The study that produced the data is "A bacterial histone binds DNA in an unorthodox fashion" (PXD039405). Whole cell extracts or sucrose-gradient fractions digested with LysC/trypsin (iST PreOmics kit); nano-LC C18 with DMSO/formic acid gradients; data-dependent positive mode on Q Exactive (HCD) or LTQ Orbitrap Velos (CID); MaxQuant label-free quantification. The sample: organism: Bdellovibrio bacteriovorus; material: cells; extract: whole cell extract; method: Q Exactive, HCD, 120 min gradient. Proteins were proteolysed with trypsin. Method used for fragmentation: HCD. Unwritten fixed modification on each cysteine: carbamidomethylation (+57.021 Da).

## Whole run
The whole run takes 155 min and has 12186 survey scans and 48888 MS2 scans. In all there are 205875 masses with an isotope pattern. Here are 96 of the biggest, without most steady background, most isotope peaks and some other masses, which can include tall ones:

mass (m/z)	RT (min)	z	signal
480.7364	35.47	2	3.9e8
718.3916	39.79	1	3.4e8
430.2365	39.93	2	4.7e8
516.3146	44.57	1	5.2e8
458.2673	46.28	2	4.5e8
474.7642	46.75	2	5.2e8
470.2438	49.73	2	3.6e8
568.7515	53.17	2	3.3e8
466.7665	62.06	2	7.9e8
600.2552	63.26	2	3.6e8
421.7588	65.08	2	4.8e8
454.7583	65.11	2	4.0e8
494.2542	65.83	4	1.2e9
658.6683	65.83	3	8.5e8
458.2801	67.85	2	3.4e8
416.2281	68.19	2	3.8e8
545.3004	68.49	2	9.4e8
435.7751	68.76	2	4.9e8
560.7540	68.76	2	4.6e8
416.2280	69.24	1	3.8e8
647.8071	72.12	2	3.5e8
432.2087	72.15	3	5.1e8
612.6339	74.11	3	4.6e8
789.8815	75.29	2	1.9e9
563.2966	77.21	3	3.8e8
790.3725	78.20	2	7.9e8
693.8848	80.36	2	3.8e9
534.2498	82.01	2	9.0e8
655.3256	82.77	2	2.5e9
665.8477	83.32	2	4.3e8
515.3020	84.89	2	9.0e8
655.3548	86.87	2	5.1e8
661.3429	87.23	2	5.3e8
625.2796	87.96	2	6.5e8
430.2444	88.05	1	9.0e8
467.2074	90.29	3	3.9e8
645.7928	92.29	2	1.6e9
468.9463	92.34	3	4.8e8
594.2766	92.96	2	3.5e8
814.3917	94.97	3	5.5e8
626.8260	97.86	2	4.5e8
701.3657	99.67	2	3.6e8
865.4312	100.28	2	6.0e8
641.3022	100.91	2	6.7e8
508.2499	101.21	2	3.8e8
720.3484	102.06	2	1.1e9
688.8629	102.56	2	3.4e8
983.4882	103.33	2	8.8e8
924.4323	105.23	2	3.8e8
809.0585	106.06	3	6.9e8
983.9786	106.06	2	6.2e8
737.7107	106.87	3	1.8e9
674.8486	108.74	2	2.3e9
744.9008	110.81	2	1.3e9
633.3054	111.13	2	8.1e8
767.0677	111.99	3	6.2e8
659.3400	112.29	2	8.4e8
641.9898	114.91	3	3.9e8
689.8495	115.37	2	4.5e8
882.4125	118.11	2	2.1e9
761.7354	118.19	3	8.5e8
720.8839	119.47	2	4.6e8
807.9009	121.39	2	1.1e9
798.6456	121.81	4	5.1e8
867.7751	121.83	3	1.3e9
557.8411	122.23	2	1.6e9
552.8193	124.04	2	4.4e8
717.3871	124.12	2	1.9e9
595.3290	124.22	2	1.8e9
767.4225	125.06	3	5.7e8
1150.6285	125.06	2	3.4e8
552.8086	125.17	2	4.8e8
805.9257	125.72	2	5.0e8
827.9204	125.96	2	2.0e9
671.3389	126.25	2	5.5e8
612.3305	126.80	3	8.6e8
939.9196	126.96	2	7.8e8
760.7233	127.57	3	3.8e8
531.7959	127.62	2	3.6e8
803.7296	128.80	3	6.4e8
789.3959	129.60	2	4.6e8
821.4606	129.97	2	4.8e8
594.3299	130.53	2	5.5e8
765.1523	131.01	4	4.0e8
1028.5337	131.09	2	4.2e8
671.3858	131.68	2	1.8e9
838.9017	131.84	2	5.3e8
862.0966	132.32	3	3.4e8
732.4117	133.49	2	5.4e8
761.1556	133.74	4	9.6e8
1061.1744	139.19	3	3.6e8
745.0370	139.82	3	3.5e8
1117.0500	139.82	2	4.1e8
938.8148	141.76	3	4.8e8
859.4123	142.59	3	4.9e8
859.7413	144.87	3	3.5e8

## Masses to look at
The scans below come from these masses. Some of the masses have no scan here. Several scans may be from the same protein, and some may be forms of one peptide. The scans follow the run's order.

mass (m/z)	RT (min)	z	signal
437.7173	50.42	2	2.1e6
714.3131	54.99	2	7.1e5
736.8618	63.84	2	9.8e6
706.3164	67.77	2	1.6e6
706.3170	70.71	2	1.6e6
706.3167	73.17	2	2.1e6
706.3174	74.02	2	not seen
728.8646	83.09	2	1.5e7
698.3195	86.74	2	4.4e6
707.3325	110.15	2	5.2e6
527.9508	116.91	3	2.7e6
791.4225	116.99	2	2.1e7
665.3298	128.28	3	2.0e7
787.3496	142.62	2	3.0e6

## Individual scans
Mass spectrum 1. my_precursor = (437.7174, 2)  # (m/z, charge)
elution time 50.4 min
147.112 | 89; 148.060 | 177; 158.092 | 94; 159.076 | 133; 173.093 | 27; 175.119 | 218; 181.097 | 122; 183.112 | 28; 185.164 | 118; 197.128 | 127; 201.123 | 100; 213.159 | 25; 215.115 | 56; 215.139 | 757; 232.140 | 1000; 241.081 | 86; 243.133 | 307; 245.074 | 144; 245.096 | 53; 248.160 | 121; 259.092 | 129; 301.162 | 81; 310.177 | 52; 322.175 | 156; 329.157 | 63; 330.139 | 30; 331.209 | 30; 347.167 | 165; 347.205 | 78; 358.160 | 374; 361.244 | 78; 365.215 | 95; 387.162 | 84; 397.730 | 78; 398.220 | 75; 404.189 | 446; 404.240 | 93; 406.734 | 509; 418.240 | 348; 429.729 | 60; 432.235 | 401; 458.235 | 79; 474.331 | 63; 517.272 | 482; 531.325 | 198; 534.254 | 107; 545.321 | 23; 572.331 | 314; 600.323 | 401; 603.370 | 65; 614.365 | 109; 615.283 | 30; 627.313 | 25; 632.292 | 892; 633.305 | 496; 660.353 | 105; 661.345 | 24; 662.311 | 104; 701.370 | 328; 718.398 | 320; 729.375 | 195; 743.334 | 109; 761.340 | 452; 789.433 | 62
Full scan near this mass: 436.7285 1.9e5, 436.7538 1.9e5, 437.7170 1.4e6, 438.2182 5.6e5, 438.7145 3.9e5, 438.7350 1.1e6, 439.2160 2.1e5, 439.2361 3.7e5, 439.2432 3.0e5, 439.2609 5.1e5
Peptide matches:
- DELDGLGR 0.25
- IDELNDR 0.15
The fragments do not clearly separate these candidates.
From: histidine kinase (B9G79_16715, A0A1Z3NC89), if the peptide is right
Ions assigned under the best match: 158.092 y1-NH3 | 175.119 y1 | 215.115 y2-NH3 | 232.140 y2 | 245.074 b2 | 358.160 b3 | 517.272 y5

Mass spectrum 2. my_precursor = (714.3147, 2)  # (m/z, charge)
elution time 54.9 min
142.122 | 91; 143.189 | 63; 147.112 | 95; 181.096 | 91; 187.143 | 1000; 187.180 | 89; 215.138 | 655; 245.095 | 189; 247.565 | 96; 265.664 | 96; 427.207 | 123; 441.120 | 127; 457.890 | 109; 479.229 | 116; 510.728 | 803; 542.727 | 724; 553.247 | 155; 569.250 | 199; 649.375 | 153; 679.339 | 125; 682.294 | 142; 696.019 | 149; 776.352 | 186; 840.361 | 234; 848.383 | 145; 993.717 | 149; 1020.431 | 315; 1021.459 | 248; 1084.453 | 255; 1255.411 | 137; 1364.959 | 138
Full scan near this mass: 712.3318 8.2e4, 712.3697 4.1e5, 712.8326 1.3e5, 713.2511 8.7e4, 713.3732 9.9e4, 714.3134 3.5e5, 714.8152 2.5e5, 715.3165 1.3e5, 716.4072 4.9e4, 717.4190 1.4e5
Peptide matches:
- TLEPM[+15.9949]SAEMM[+15.9949]QK 0.60
- TLEPM[+15.9949]SAEM[+15.9949]MQK 0.40
The fragments leave the site open.
From: Uncharacterized protein (Bd2456, Q6MKE2)
Ions assigned under the best match: 147.112 y1 | 187.143 a2 | 215.138 b2 | 245.095 internal PM[+15.9949] | 510.728 y9-CH4SO^2+ | 542.727 y9^2+ | 553.247 y4 | 682.294 y5 | 840.361 y7 | 1084.453 y9

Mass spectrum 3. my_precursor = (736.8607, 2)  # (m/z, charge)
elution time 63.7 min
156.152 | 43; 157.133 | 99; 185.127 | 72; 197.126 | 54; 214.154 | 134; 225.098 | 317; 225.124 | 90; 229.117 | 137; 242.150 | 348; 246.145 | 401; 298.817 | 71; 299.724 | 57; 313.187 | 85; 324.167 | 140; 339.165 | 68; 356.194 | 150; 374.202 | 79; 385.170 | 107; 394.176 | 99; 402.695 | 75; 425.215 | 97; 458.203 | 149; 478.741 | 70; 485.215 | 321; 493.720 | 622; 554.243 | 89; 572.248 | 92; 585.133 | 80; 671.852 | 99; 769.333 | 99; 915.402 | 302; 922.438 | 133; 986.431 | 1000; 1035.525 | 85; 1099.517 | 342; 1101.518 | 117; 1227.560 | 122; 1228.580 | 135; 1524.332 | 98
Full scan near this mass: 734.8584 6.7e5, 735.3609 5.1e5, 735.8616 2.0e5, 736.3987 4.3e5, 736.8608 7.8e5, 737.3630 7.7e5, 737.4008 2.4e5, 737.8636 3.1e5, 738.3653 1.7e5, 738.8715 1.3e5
Peptide matches:
- SHVTM[+15.9949]NTQALQLN 0.99
From: Uncharacterized protein (Bd2456, Q6MKE2)
Ions assigned: 157.133 internal AL-CO | 185.127 internal AL | 214.154 internal LQ-CO | 225.098 b2 | 229.117 y2-NH3 | 242.150 internal LQ | 246.145 y2 | 313.187 internal QAL | 324.167 b3 | 356.194 y3-H2O | 374.202 y3 | 385.170 b7-H2O^2+ | 394.176 b7^2+ | 425.215 b4 | 458.203 b8^2+ | 485.215 b9-NH3^2+ | 493.720 b9^2+ | 554.243 b5-H2O | 572.248 b5 | 769.333 b7-H2O | 915.402 b8 | 922.438 b9-CH4SO | 986.431 b9 | 1035.525 b10-CH4SO | 1099.517 b10 | 1227.560 b11

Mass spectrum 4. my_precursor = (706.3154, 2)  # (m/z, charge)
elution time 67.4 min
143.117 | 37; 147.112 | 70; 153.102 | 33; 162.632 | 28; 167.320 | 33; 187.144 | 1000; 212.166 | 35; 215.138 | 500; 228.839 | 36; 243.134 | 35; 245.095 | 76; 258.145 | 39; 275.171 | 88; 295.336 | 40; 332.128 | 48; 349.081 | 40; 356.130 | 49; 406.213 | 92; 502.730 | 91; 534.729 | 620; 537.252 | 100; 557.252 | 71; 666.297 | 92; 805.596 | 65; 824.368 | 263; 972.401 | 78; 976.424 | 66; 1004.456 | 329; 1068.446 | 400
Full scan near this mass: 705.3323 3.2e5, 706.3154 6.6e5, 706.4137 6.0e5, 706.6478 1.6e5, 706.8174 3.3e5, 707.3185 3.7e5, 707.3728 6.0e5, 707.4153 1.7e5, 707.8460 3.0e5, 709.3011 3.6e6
Peptide matches:
- TLEPM[+15.9949]SAEMMQK 0.99
From: Uncharacterized protein (Bd2456, Q6MKE2)
Ions assigned: 147.112 y1 | 187.144 a2 | 215.138 b2 | 243.134 internal LE | 245.095 internal PM[+15.9949] | 258.145 y2-NH3 | 275.171 y2 | 332.128 internal PM[+15.9949]S | 406.213 y3 | 502.730 y9-CH4SO^2+ | 534.729 y9^2+ | 537.252 y4 | 666.297 y5 | 824.368 y7 | 1004.456 y9-CH4SO | 1068.446 y9

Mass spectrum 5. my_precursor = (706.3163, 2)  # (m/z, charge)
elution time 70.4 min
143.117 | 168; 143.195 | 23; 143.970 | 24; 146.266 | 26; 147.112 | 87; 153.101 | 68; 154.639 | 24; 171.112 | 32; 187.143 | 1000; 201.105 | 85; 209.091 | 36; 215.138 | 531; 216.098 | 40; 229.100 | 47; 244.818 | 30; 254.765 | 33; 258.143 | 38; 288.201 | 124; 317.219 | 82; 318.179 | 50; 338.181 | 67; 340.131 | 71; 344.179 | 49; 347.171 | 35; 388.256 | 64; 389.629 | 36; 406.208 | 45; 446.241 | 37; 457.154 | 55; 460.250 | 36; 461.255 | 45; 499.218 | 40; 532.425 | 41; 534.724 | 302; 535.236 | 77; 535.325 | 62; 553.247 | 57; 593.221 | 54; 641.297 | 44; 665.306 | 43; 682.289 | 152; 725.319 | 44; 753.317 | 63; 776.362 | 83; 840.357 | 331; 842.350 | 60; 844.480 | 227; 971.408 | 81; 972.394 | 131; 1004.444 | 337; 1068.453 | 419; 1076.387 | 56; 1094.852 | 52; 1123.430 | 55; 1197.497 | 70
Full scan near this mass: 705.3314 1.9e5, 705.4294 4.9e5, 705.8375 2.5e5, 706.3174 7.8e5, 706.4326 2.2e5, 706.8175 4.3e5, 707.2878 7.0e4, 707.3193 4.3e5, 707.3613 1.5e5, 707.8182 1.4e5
Same precursor as scan 4, but 3 min later. A modification may sit on another residue here, which would move the fragments between the two sites. Shared peaks include that scan's b2, y1, y3, y9 and y9^2+.
Peptide matches:
- TLEPMSAEM[+15.9949]MQK 0.90
- TLEPMSAEMM[+15.9949]QK 0.10
The fragments leave the site open.
From: Uncharacterized protein (Bd2456, Q6MKE2)
Ions assigned under the best match: 147.112 y1 | 187.143 a2 | 201.105 internal PM-CO | 215.138 b2 | 229.100 internal PM | 258.143 y2-NH3 | 344.179 b3 | 406.208 y3 | 534.724 y9^2+ | 535.236 y4-H2O | 553.247 y4 | 641.297 b6-H2O | 682.289 y5 | 753.317 y6 | 776.362 y7-CH4SO | 840.357 y7 | 971.408 y8 | 1068.453 y9 | 1197.497 y10

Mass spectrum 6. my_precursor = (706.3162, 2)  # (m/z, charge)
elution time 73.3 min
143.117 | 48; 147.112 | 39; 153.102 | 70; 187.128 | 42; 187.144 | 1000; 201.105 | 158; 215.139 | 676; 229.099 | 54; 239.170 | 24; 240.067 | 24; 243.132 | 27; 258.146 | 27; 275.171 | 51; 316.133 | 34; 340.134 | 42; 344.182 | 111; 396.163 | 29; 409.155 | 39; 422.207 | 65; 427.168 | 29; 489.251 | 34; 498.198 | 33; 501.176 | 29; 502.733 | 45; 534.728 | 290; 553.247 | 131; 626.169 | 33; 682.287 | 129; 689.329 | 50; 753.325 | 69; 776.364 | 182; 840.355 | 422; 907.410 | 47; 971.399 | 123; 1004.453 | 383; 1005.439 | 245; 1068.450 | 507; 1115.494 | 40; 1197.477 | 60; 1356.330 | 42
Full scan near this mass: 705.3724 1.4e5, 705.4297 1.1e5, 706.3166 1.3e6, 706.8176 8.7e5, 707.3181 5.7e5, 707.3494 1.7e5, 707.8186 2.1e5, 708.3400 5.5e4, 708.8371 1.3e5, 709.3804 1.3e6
The same precursor as scan 5, but 3 min later. A modification may sit on another residue here, which would move the fragments between the two sites. The peaks in common include scan 5's y4, y5, y6, y7, y8, y9, y9^2+ and y10.
Peptide matches:
- TLEPMSAEMM[+15.9949]QK 0.95
From: Uncharacterized protein (Bd2456, Q6MKE2)
Ions assigned: 147.112 y1 | 187.144 a2 | 201.105 internal PM-CO | 215.139 b2 | 229.099 internal PM | 243.132 internal LE | 258.146 y2-NH3 | 275.171 y2 | 316.133 internal PMS | 344.182 b3 | 422.207 y3 | 489.251 y4-CH4SO | 502.733 y9-CH4SO^2+ | 534.728 y9^2+ | 553.247 y4 | 682.287 y5 | 689.329 y6-CH4SO | 753.325 y6 | 776.364 y7-CH4SO | 840.355 y7 | 971.399 y8 | 1004.453 y9-CH4SO | 1068.450 y9 | 1197.477 y10

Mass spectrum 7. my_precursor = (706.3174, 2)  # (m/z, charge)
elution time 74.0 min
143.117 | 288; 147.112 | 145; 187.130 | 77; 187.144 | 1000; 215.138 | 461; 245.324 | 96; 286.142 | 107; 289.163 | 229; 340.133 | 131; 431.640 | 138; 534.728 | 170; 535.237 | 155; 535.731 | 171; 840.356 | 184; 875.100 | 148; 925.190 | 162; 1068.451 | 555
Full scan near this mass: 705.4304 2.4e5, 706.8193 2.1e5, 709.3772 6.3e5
Same precursor as scan 5, but 4 min later. Shared peaks include that scan's b2, y1, y7, y9 and y9^2+.
Peptide matches:
- TLEPMSAEM[+15.9949]MQK 0.50
- TLEPMSAEMM[+15.9949]QK 0.35
The fragments leave the site open.
From: Uncharacterized protein (Bd2456, Q6MKE2)
Ions assigned under the best match: 147.112 y1 | 187.144 a2 | 215.138 b2 | 534.728 y9^2+ | 535.237 y4-H2O | 840.356 y7 | 1068.451 y9

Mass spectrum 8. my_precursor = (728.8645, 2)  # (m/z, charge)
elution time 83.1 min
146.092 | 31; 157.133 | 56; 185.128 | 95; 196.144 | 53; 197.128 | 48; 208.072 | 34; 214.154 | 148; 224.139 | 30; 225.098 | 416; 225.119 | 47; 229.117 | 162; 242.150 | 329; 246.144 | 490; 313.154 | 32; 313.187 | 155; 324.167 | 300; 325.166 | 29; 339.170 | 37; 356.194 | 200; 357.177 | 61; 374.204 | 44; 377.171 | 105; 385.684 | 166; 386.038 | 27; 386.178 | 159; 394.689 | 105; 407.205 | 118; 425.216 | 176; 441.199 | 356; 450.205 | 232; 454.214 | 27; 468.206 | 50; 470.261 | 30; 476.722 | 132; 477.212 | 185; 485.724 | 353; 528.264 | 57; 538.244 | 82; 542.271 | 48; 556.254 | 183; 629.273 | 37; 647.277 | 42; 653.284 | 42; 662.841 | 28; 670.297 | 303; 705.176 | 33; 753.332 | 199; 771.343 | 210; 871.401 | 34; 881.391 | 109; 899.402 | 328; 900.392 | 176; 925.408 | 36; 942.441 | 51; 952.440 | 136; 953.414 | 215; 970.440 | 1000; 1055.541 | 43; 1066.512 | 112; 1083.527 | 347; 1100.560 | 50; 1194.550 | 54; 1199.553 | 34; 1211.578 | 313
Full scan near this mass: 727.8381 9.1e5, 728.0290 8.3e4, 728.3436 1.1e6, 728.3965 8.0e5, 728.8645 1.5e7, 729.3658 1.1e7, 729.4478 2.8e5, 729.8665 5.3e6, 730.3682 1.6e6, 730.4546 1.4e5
Compared with scan 3, the neutral mass is about 15.99 Da lighter. Recurring here: scan 3's b2, b3, b4, y2 and y3. Shifted by that mass, divided by the ion's charge: scan 3's b5 to 556.254, b7^2+ to 386.178, b8 to 899.402, b8^2+ to 450.205, b9 to 970.440.
Peptide matches:
- SHVTMNTQALQLN 0.99
From: Uncharacterized protein (Bd2456, Q6MKE2)
Ions assigned: 157.133 internal AL-CO | 185.128 internal AL | 214.154 internal LQ-CO | 225.098 b2 | 229.117 y2-NH3 | 242.150 internal LQ | 246.144 y2 | 313.187 internal QAL | 324.167 b3 | 356.194 y3-H2O | 357.177 y3-NH3 | 374.204 y3 | 377.171 b7-H2O^2+ | 386.178 b7^2+ | 407.205 b4-H2O | 425.216 b4 | 441.199 b8-H2O^2+ | 450.205 b8^2+ | 470.261 y4-NH3 | 476.722 b9-H2O^2+ | 477.212 b9-NH3^2+ | 485.724 b9^2+ | 538.244 b5-H2O | 542.271 b10^2+ | 556.254 b5 | 662.841 b12^2+ | 670.297 b6 | 753.332 b7-H2O | 771.343 b7 | 881.391 b8-H2O | 899.402 b8 | 942.441 a9 | 953.414 b9-NH3 | 970.440 b9 | 1083.527 b10 | 1194.550 b11-NH3 | 1211.578 b11

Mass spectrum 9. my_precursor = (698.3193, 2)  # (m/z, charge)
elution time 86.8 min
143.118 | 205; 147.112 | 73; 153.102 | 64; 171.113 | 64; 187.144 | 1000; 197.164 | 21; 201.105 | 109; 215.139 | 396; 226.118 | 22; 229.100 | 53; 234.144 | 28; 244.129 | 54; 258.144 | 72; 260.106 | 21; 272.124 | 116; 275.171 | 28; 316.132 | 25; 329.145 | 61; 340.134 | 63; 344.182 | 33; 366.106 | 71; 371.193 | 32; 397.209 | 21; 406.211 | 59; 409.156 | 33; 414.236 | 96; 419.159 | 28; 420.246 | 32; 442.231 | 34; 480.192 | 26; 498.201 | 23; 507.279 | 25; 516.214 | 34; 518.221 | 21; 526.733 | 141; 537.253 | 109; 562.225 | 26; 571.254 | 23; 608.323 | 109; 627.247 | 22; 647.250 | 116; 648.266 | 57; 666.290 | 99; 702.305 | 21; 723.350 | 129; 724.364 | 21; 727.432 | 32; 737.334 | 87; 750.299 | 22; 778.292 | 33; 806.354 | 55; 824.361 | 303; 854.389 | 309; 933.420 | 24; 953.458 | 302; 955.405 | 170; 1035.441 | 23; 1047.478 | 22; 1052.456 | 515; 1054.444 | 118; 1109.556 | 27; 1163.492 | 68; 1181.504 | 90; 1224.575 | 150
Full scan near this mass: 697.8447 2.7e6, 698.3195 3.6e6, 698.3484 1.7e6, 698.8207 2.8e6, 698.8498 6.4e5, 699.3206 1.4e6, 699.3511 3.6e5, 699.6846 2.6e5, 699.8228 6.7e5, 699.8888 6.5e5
Against scan 4, the neutral mass is about 15.99 Da lighter. The peaks in common include that scan's b2, y1, y2, y3, y4, y5 and y7. Shifted by that mass, divided by the ion's charge: that scan's y9 to 1052.456, y9^2+ to 526.733.
Peptide matches:
- TLEPMSAEMMQK 0.99
From: Uncharacterized protein (Bd2456, Q6MKE2)
Ions assigned: 147.112 y1 | 187.144 a2 | 201.105 internal PM-CO | 215.139 b2 | 229.100 internal PM | 258.144 y2-NH3 | 260.106 internal MQ | 275.171 y2 | 316.132 internal PMS | 344.182 b3 | 406.211 y3 | 419.159 internal MSAE | 516.214 internal PMSAE | 518.221 y9-NH3^2+ | 526.733 y9^2+ | 537.253 y4 | 647.250 internal PMSAEM | 666.290 y5 | 737.334 y6 | 806.354 y7-H2O | 824.361 y7 | 955.405 y8 | 1035.441 y9-NH3 | 1052.456 y9 | 1163.492 y10-H2O | 1181.504 y10
Further peaks fit a co-eluting peptide: GLDGVVMDTSSVSK (2+, m/z 697.84): 171.113 b2 | 234.144 y2 | 420.246 y4 | 442.231 b5 | 507.279 y5 | 608.323 y6 | 723.350 y7 | 854.389 y8 | 953.458 y9 | 1109.556 y11 | 1224.575 y12

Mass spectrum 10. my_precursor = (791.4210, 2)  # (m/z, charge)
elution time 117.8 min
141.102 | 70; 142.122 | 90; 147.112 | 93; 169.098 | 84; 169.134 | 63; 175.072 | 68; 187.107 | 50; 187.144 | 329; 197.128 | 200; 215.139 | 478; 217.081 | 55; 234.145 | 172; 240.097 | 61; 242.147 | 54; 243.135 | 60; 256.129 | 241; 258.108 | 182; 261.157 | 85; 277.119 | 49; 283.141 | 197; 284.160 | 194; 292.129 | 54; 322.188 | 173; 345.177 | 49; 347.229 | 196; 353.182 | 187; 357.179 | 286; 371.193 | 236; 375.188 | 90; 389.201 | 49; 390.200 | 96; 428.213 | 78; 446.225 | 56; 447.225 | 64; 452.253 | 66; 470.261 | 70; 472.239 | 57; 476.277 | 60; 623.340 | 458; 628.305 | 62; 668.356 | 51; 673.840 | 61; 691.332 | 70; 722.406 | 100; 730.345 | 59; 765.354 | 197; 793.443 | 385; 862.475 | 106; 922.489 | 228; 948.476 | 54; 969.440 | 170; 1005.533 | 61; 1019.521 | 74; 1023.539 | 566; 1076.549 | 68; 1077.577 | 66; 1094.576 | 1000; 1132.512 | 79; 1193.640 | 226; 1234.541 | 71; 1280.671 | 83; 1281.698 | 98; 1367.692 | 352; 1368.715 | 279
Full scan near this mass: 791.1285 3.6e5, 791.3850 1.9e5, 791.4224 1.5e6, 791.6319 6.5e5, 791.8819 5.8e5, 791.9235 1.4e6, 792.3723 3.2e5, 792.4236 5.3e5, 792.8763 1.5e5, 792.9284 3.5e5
Peptide matches:
- ITSSVATEAVFELSK 0.99
From: Uncharacterized protein (Bd2456, Q6MKE2)
Ions assigned: 147.112 y1 | 169.098 internal SV-H2O | 175.072 internal SS | 187.107 internal SV | 187.144 a2 | 197.128 b2-H2O | 215.139 b2 | 234.145 y2 | 243.135 internal EL | 277.119 internal FE | 284.160 b3-H2O | 345.177 internal SSVA | 347.229 y3 | 371.193 b4-H2O | 375.188 internal TSSV | 389.201 b4 | 390.200 internal FEL | 447.225 internal EAVF | 470.261 b5-H2O | 476.277 y4 | 623.340 y5 | 722.406 y6 | 793.443 y7 | 922.489 y8 | 1005.533 y9-H2O | 1023.539 y9 | 1076.549 y10-H2O | 1094.576 y10 | 1193.640 y11 | 1280.671 y12 | 1367.692 y13

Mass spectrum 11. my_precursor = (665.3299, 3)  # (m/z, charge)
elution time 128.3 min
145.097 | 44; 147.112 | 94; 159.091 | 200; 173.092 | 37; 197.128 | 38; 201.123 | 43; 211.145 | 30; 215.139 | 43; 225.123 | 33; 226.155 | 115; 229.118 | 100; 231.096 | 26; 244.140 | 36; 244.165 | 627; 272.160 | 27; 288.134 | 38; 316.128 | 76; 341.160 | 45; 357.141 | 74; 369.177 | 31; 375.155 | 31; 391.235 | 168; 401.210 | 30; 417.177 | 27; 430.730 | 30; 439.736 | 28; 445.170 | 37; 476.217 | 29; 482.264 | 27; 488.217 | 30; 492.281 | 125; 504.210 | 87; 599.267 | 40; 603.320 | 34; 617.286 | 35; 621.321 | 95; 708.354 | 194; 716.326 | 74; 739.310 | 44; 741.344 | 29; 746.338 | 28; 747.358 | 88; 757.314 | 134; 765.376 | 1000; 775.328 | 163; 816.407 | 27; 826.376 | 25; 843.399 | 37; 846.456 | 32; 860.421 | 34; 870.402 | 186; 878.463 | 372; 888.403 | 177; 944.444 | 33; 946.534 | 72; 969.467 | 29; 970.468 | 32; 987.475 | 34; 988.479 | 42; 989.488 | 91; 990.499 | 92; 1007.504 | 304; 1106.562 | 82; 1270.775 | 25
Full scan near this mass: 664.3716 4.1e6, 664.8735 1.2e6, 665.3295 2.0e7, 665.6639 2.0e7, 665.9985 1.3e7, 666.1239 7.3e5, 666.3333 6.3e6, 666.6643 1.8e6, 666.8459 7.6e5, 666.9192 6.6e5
Peptide matches:
- ATWEETGLVELGSETFPK 0.99
From: Uncharacterized protein (Bd2456, Q6MKE2)
Ions assigned: 145.097 a2 | 147.112 y1 | 159.091 imm(W) | 173.092 b2 | 201.123 internal VE-CO | 226.155 y2-H2O | 229.118 internal VE | 231.096 internal ET | 244.165 y2 | 272.160 internal TGL | 288.134 internal TW | 316.128 internal WE | 341.160 b3-H2O | 391.235 y3 | 417.177 internal TWE | 430.730 y8-H2O^2+ | 439.736 y8^2+ | 445.170 internal WEE | 488.217 b4 | 492.281 y4 | 603.320 y5-H2O | 621.321 y5 | 708.354 y6 | 747.358 y7-H2O | 757.314 b7-H2O | 765.376 y7 | 775.328 b7 | 870.402 b8-H2O | 878.463 y8 | 888.403 b8 | 969.467 b9-H2O | 970.468 b9-H2O M+1 | 987.475 b9 | 988.479 b9 M+1 | 989.488 y9-H2O | 990.499 y9-H2O M+1 | 1007.504 y9 | 1106.562 y10

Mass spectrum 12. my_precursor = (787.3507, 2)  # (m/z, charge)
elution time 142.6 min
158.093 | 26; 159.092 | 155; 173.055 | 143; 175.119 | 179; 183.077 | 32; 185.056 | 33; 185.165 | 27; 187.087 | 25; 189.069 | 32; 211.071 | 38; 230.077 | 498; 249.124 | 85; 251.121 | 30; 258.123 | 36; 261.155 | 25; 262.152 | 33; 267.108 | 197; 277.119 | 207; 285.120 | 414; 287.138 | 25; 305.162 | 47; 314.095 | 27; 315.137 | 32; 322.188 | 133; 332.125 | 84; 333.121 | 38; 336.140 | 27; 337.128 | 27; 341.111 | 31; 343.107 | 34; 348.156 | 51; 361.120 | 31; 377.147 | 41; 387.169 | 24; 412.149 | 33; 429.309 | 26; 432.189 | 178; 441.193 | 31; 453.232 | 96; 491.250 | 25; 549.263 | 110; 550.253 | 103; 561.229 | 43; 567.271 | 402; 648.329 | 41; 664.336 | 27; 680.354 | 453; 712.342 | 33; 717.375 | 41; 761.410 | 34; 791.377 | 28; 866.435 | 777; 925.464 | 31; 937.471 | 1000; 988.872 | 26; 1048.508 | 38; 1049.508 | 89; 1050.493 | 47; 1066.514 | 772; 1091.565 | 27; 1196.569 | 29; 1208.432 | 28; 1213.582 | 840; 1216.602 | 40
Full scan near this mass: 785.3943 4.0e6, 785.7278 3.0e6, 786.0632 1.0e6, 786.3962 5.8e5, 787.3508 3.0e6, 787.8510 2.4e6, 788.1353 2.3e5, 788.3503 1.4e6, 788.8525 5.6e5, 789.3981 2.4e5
Peptide matches:
- GDGMFEAWINMFR 0.99
From: Uncharacterized protein (Bd2456, Q6MKE2)
Ions assigned: 158.093 y1-NH3 | 159.092 imm(W) | 173.055 b2 | 175.119 y1 | 189.069 internal GM | 230.077 b3 | 249.124 internal FE-CO | 258.123 internal AW | 277.119 internal FE | 305.162 y2-NH3 | 322.188 y2 | 333.121 a4 | 336.140 internal GMF | 343.107 b4-H2O | 348.156 internal FEA | 361.120 b4 | 387.169 internal EAW | 453.232 y3 | 549.263 y4-H2O | 567.271 y4 | 680.354 y5 | 866.435 y6 | 937.471 y7 | 1048.508 y8-H2O | 1066.514 y8 | 1213.582 y9

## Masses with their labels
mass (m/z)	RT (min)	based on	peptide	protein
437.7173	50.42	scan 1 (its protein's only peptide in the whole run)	DELDGLGR (only a guess)	histidine kinase (A0A1Z3NC89), if the peptide is right (rests on one peptide)
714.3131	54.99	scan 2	TLEPM[+15.9949]SAEMM[+15.9949]QK (site uncertain)	Uncharacterized protein (Q6MKE2)
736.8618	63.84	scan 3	SHVTM[+15.9949]NTQALQLN	Uncharacterized protein (Q6MKE2)
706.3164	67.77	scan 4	TLEPM[+15.9949]SAEMMQK	Uncharacterized protein (Q6MKE2)
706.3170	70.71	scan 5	TLEPMSAEM[+15.9949]MQK (site uncertain)	Uncharacterized protein (Q6MKE2)
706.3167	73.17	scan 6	TLEPMSAEMM[+15.9949]QK	Uncharacterized protein (Q6MKE2)
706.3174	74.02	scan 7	TLEPMSAEM[+15.9949]MQK (site uncertain)	Uncharacterized protein (Q6MKE2)
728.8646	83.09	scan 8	SHVTMNTQALQLN	Uncharacterized protein (Q6MKE2)
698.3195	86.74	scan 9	TLEPMSAEMMQK	Uncharacterized protein (Q6MKE2)
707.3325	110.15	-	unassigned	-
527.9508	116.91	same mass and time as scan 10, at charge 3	ITSSVATEAVFELSK	Uncharacterized protein (Q6MKE2)
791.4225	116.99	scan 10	ITSSVATEAVFELSK	Uncharacterized protein (Q6MKE2)
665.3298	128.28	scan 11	ATWEETGLVELGSETFPK	Uncharacterized protein (Q6MKE2)
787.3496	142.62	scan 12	GDGMFEAWINMFR	Uncharacterized protein (Q6MKE2)

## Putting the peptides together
- Scans 2, 3, 4, 5, 6, 7, 8, 9, 10, 11 and 12: 5 peptides of Uncharacterized protein (Bd2456, Q6MKE2). These scans cover residues 242-274, 304-315, 318-330 and 333-345 of its 345 residues.